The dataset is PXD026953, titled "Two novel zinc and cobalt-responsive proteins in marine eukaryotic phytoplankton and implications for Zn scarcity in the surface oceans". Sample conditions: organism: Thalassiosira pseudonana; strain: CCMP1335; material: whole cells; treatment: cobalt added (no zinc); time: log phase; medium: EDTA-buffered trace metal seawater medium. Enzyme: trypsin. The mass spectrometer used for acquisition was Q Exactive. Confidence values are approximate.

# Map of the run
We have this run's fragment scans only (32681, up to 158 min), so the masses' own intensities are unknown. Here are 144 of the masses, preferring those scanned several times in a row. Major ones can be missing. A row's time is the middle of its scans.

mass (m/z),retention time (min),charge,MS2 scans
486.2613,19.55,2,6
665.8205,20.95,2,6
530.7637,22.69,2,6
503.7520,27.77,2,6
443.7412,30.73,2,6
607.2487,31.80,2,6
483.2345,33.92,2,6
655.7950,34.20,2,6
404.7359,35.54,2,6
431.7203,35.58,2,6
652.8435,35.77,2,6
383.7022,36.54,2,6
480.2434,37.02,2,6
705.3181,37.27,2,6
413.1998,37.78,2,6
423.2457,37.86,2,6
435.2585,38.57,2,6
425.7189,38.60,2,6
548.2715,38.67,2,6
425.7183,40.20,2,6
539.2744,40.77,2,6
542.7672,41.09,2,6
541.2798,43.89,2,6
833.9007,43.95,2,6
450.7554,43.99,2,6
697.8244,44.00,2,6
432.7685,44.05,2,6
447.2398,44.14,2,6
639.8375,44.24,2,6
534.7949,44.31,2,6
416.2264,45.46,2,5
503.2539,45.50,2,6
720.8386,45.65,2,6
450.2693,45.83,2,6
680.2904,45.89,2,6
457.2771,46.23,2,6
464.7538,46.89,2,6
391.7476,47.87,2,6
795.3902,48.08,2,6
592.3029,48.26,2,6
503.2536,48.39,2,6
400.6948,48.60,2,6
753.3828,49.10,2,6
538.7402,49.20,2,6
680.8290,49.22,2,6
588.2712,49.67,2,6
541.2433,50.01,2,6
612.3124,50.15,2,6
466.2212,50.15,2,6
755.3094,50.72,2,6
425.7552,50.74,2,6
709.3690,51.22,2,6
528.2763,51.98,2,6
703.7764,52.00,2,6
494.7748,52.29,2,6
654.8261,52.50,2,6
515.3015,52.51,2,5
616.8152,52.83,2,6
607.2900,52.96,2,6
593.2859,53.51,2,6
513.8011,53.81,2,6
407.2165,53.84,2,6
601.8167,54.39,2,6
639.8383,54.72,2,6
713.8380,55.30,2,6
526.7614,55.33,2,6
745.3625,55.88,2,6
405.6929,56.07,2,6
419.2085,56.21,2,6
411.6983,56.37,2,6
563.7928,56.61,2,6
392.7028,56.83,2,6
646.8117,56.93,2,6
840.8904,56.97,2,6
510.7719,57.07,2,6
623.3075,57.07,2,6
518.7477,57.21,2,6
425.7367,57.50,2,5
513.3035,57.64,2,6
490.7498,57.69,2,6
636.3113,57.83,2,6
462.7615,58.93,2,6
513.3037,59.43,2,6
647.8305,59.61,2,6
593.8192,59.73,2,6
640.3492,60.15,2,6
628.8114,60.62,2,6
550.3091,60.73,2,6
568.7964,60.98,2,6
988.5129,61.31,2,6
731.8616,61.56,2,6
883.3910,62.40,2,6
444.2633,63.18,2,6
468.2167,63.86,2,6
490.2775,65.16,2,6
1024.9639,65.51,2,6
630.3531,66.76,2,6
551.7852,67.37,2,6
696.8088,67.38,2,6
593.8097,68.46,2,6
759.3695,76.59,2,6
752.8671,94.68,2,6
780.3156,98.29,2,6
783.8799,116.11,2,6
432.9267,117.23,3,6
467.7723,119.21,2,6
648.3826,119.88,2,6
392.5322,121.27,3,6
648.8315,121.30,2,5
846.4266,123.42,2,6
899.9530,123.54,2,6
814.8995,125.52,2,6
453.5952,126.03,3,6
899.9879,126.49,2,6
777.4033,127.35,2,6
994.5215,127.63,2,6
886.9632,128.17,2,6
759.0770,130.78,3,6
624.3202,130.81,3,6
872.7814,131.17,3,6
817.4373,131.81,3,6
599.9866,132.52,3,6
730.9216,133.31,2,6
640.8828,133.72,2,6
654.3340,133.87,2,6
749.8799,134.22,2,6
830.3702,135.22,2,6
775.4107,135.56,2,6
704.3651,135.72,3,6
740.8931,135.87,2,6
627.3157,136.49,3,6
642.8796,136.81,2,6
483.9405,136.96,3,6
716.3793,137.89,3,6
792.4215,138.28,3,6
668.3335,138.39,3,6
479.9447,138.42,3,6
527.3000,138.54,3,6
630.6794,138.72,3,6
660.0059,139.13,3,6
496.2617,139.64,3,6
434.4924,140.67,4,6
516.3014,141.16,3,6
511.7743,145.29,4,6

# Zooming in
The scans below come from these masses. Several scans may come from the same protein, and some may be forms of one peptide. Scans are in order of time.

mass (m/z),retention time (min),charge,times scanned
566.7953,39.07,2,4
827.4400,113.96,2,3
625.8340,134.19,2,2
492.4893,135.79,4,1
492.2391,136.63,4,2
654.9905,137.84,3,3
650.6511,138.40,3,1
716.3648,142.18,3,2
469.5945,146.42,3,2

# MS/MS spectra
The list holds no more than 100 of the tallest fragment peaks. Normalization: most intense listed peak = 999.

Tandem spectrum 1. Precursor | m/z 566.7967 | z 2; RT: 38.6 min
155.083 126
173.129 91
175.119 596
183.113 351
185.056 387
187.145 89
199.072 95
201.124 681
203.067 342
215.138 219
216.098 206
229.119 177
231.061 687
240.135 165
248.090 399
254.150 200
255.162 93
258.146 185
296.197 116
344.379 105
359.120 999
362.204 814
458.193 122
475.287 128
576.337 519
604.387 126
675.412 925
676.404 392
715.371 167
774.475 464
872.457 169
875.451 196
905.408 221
Peptide: DDQVVTISQK (confidence 0.99)
Marked peaks: 173.129 = internal-VT-CO | 183.113 = internal-VT-H2O | 187.145 = internal-TI-CO | 201.124 = internal-VT | 203.067 = a2+ | 215.138 = internal-TI | 216.098 = internal-SQ | 231.061 = b2+ | 258.146 = y2-NH3+ | 359.120 = b3+ | 362.204 = y3+ | 458.193 = b4+ | 475.287 = y4+ | 576.337 = y5+ | 675.412 = y6+ | 774.475 = y7+

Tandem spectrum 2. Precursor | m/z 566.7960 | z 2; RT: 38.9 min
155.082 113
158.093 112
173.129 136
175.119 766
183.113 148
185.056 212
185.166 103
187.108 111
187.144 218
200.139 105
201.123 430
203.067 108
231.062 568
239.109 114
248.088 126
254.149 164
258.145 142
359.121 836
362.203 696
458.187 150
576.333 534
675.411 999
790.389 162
The same precursor as scan 1 and at about the same time. Shared peaks include scan 1's b2+, b3+, b4+, y3+, y5+ and y6+.
Peptide: DDQVVTISQK (confidence 0.99)
Marked peaks: 173.129 = internal-VT-CO | 183.113 = internal-VT-H2O | 201.123 = internal-VT | 203.067 = a2+ | 231.062 = b2+ | 258.145 = y2-NH3+ | 359.121 = b3+ | 362.203 = y3+ | 458.187 = b4+ | 576.333 = y5+ | 675.411 = y6+

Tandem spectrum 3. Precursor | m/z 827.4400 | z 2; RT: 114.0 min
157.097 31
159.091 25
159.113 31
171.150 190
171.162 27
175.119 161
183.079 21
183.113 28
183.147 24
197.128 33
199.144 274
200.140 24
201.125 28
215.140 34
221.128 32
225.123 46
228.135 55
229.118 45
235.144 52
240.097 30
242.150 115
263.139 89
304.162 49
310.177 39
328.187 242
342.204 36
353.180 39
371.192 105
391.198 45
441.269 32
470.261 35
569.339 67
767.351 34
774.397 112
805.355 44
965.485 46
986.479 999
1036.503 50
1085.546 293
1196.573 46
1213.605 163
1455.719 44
Peptide: VVELQVPDEVLEER (confidence 0.99)
Marked peaks: 171.150 = a2+ | 175.119 = y1+ | 197.128 = internal-VP | 199.144 = b2+ | 200.140 = internal-QV-CO | 201.125 = internal-VE-CO | 228.135 = internal-QV | 229.118 = internal-VE | 242.150 = internal-LQ | 304.162 = y2+ | 310.177 = b3-H2O+ | 328.187 = b3+ | 342.204 = internal-VEL | 353.180 = internal-ELQ-H2O | 371.192 = internal-ELQ | 441.269 = b4+ | 470.261 = internal-VELQ | 774.397 = y6+ | 986.479 = y8+ | 1085.546 = y9+ | 1196.573 = y10-NH3+ | 1213.605 = y10+ | 1455.719 = y12+

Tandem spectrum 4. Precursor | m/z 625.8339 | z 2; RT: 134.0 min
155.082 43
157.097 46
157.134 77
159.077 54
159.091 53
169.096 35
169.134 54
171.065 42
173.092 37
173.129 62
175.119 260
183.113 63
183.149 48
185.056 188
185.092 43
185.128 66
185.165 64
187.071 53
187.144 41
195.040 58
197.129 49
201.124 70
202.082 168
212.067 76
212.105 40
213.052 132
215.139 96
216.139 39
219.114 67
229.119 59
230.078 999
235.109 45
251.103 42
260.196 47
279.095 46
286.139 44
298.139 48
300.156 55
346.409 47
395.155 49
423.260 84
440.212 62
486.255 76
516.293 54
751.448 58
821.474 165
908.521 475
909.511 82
Peptide: DNISALVDYLK (confidence 0.98)
Marked peaks: 157.134 = internal-AL-CO | 159.077 = internal-SA | 173.129 = internal-IS-CO | 183.113 = internal-IS-H2O | 185.128 = internal-AL | 201.124 = internal-IS | 202.082 = a2+ | 212.067 = b2-H2O+ | 213.052 = b2-NH3+ | 230.078 = b2+ | 251.103 = internal-DY-CO | 260.196 = y2+ | 279.095 = internal-DY | 423.260 = y3+ | 821.474 = y7+ | 908.521 = y8+

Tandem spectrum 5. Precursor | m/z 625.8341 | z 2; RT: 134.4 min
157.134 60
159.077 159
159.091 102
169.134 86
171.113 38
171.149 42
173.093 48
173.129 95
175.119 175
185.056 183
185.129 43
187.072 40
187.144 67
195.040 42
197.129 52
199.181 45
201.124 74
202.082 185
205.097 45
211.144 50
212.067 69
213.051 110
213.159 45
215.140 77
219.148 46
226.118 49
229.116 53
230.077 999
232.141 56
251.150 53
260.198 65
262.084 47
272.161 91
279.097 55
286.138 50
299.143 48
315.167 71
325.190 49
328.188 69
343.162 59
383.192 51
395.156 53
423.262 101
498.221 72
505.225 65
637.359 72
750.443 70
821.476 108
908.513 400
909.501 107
The same precursor as scan 4 and at about the same time. The peaks in common include that scan's b2+, y2+, y3+, y7+ and y8+.
Peptide: DNISALVDYLK (confidence 0.99)
Marked peaks: 157.134 = internal-AL-CO | 159.077 = internal-SA | 173.129 = internal-IS-CO | 185.129 = internal-AL | 201.124 = internal-IS | 202.082 = a2+ | 212.067 = b2-H2O+ | 213.051 = b2-NH3+ | 213.159 = internal-LV | 230.077 = b2+ | 260.198 = y2+ | 272.161 = internal-ISA | 279.097 = internal-DY | 315.167 = a3+ | 328.188 = internal-LVD | 343.162 = b3+ | 423.262 = y3+ | 637.359 = y5+ | 750.443 = y6+ | 821.476 = y7+ | 908.513 = y8+

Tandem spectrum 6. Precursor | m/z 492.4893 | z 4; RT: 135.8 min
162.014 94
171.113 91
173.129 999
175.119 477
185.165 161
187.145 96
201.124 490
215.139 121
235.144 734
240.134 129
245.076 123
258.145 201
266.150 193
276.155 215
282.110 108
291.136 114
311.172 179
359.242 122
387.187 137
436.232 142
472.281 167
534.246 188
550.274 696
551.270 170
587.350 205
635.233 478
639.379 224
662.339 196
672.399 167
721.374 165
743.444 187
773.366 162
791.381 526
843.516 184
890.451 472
Peptide: M[Oxidation]DKDELQSLVEKEEEK isolated at M+1 (confidence 0.90)
Marked peaks: 258.145 = y2-H2O+ | 276.155 = y2+ | 387.187 = y3-H2O+ | 534.246 = y4+ | 635.233 = b5+ | 662.339 = y5+ | 773.366 = y6-H2O+ | 791.381 = y6+ | 890.451 = y7+

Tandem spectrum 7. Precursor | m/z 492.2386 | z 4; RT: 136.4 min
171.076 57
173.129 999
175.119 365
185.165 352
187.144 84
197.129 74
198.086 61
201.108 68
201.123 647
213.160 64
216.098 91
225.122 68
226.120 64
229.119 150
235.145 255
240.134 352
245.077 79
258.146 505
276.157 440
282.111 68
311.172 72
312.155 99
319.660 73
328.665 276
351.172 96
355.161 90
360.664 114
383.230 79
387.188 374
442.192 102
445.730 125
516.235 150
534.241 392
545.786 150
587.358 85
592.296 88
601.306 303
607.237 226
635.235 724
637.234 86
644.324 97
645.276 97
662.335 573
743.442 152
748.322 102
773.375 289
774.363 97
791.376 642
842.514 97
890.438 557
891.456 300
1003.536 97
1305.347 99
Peptide: M[Oxidation]DKDELQSLVEKEEEK (confidence 0.99)
Marked peaks: 173.129 = internal-SL-CO | 185.165 = internal-LV-CO | 198.086 = internal-QS-H2O | 201.123 = internal-SL | 213.160 = internal-LV | 216.098 = internal-QS | 229.119 = internal-VE | 245.077 = internal-DE | 258.146 = y2-H2O+ | 276.157 = y2+ | 387.188 = y3-H2O+ | 442.192 = b4-CH4SO+ | 445.730 = y7++ | 516.235 = y4-H2O+ | 534.241 = y4+ | 545.786 = y9++ | 601.306 = y10-NH3++ | 607.237 = a5+ | 635.235 = b5+ | 644.324 = y5-H2O+ | 662.335 = y5+ | 748.322 = b6+ | 773.375 = y6-H2O+ | 774.363 = y6-NH3+ | 791.376 = y6+ | 890.438 = y7+ | 1003.536 = y8+

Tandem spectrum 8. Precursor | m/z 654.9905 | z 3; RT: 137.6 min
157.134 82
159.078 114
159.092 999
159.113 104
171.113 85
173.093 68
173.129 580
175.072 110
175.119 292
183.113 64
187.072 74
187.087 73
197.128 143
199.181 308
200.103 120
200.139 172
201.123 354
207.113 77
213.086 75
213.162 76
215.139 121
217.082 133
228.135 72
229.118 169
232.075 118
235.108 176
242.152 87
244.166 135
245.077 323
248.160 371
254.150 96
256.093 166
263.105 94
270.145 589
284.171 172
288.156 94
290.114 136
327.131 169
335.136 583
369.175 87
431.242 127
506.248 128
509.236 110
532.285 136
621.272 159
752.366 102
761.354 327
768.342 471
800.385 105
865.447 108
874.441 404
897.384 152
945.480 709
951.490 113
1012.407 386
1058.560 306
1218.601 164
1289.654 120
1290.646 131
Peptide: SSIIDGTAC[Carbamidomethyl]IALNDTFHK (confidence 0.99)
Marked peaks: 175.072 = b2+ | 270.145 = b3-H2O+ | 284.171 = y2+ | 288.156 = b3+ | 431.242 = y3+ | 532.285 = y4+ | 761.354 = y6+ | 874.441 = y7+ | 945.480 = y8+ | 1058.560 = y9+ | 1218.601 = y10+ | 1289.654 = y11+
Likely interfering peptide: NGYIDFGWDEFDEETK (3+, m/z 655.61): 248.160 = y2+ | 335.136 = b3+ | 506.248 = y4+ | 621.272 = y5+ | 768.342 = y6+ | 897.384 = y7+ | 1012.407 = y8+

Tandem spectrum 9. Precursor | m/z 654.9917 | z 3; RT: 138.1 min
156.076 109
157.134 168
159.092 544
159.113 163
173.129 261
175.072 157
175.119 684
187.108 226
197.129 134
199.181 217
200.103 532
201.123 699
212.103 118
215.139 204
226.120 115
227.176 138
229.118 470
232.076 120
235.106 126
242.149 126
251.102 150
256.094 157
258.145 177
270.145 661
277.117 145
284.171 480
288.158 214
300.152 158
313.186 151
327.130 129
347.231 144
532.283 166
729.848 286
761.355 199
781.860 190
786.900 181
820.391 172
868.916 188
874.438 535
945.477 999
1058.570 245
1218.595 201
Same precursor as scan 8. The peaks in common include that scan's b3+, y2+, y4+, y6+, y7+, y8+, y9+ and y10+.
Peptide: SSIIDGTAC[Carbamidomethyl]IALNDTFHK (confidence 0.99)
Marked peaks: 175.072 = b2+ | 270.145 = b3-H2O+ | 284.171 = y2+ | 288.158 = b3+ | 532.283 = y4+ | 761.355 = y6+ | 781.860 = y14++ | 874.438 = y7+ | 945.477 = y8+ | 1058.570 = y9+ | 1218.595 = y10+

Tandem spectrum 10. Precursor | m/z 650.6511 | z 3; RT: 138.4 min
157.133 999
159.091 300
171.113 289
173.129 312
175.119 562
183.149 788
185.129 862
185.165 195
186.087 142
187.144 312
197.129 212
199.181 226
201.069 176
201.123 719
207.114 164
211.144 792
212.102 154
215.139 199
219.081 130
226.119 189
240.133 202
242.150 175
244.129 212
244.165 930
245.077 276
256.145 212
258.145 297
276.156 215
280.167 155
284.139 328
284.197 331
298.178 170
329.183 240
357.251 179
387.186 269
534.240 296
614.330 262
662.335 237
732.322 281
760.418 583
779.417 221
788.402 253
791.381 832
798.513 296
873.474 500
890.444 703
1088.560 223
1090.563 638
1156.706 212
Relative to scan 7, the neutral mass is about 15.99 Da lighter. The peaks in common include scan 7's y2+, y4+, y5+, y6+ and y7+. Moved by the same mass: that scan's b6+ to 732.322.
Peptide: MDKDELQSLVEKEEEK (confidence 0.99)
Marked peaks: 219.081 = a2+ | 258.145 = y2-H2O+ | 276.156 = y2+ | 329.183 = internal-LQS | 387.186 = y3-H2O+ | 534.240 = y4+ | 662.335 = y5+ | 732.322 = b6+ | 788.402 = y13++ | 791.381 = y6+ | 890.444 = y7+ | 1090.563 = y9+

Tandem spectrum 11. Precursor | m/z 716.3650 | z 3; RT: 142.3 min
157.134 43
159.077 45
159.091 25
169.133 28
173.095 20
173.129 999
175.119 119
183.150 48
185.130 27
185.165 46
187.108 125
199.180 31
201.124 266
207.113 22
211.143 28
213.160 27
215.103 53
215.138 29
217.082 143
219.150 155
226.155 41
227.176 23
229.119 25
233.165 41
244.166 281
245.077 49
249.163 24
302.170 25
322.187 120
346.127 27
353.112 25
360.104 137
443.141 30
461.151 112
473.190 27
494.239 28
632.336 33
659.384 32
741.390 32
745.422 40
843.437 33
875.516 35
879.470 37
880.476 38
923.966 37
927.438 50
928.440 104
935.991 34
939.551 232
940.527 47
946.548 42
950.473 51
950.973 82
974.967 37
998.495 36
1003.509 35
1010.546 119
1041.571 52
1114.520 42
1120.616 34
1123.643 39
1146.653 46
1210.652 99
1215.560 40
Peptide: SLTDEDLYSIAGHIM[Oxidation]LQPK (confidence 0.85)
Marked peaks: 173.129 = a2+ | 201.124 = b2+ | 226.155 = y2-H2O+ | 244.166 = y2+ | 302.170 = b3+ | 360.104 = internal-DED | 461.151 = internal-TDED | 473.190 = internal-DEDL | 632.336 = y5+ | 745.422 = y6+ | 946.548 = y9-CH4SO+ | 1010.546 = y9+ | 1123.643 = y10+ | 1210.652 = y11+

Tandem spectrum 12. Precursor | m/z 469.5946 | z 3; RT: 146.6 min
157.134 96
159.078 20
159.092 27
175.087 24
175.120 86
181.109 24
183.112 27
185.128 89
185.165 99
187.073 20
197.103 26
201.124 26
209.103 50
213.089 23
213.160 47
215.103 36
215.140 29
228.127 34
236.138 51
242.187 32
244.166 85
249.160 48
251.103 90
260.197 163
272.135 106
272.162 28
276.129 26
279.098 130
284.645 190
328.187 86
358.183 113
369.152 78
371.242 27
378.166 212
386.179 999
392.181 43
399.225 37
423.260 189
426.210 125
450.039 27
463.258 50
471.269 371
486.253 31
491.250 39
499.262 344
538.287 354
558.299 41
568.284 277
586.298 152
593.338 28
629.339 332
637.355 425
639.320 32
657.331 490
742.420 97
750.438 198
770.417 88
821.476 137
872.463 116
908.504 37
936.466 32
Relative to scan 5, the neutral mass is about 156.11 Da heavier. The peaks in common include that scan's y2+, y3+, y5+, y6+, y7+ and y8+. Moved by the same mass: that scan's b2+ to 386.179 (b3+ here), b3+ to 499.262 (b4+ here).
Peptide: RDNISALVDYLK (confidence 0.99)
Marked peaks: 157.134 = internal-AL-CO | 159.078 = internal-SA | 183.112 = internal-IS-H2O | 185.128 = internal-AL | 185.165 = internal-LV-CO | 201.124 = internal-IS | 213.160 = internal-LV | 215.103 = internal-VD | 242.187 = y2-H2O+ | 251.103 = internal-DY-CO | 260.197 = y2+ | 272.135 = b2+ | 272.162 = internal-ISA | 279.098 = internal-DY | 284.645 = b5-H2O++ | 328.187 = internal-LVD | 358.183 = a3+ | 369.152 = b3-NH3+ | 378.166 = internal-VDY | 386.179 = b3+ | 392.181 = internal-DYL | 399.225 = internal-ALVD | 423.260 = y3+ | 471.269 = a4+ | 491.250 = internal-LVDY | 499.262 = b4+ | 538.287 = y4+ | 558.299 = a5+ | 568.284 = b5-H2O+ | 586.298 = b5+ | 629.339 = a6+ | 637.355 = y5+ | 639.320 = b6-H2O+ | 657.331 = b6+ | 742.420 = a7+ | 750.438 = y6+ | 770.417 = b7+ | 821.476 = y7+ | 908.504 = y8+

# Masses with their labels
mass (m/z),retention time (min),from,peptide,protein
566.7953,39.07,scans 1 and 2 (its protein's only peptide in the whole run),DDQVVTISQK,Uncharacterized protein (B8BZH8) (rests on one peptide)
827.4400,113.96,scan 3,VVELQVPDEVLEER,Adenylate kinase active site lid domain-containing protein (B8BTZ3)
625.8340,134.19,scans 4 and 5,DNISALVDYLK,psbV
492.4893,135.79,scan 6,M[Oxidation]DKDELQSLVEKEEEK isolated at M+1,Thioredoxin domain-containing protein (B8CCS4)
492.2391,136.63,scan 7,M[Oxidation]DKDELQSLVEKEEEK,Thioredoxin domain-containing protein (B8CCS4)
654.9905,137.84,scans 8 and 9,SSIIDGTAC[Carbamidomethyl]IALNDTFHK,GAPD4
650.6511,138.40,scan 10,MDKDELQSLVEKEEEK,Thioredoxin domain-containing protein (B8CCS4)
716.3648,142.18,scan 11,SLTDEDLYSIAGHIM[Oxidation]LQPK,psbV
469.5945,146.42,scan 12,RDNISALVDYLK,psbV

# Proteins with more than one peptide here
- Scans 4, 5, 11 and 12: 3 peptides of Photosystem II extrinsic protein V (psbV, A0T0N2, Thalassiosira pseudonana). These scans cover residues 92-103 and 132-150 of its 163 residues.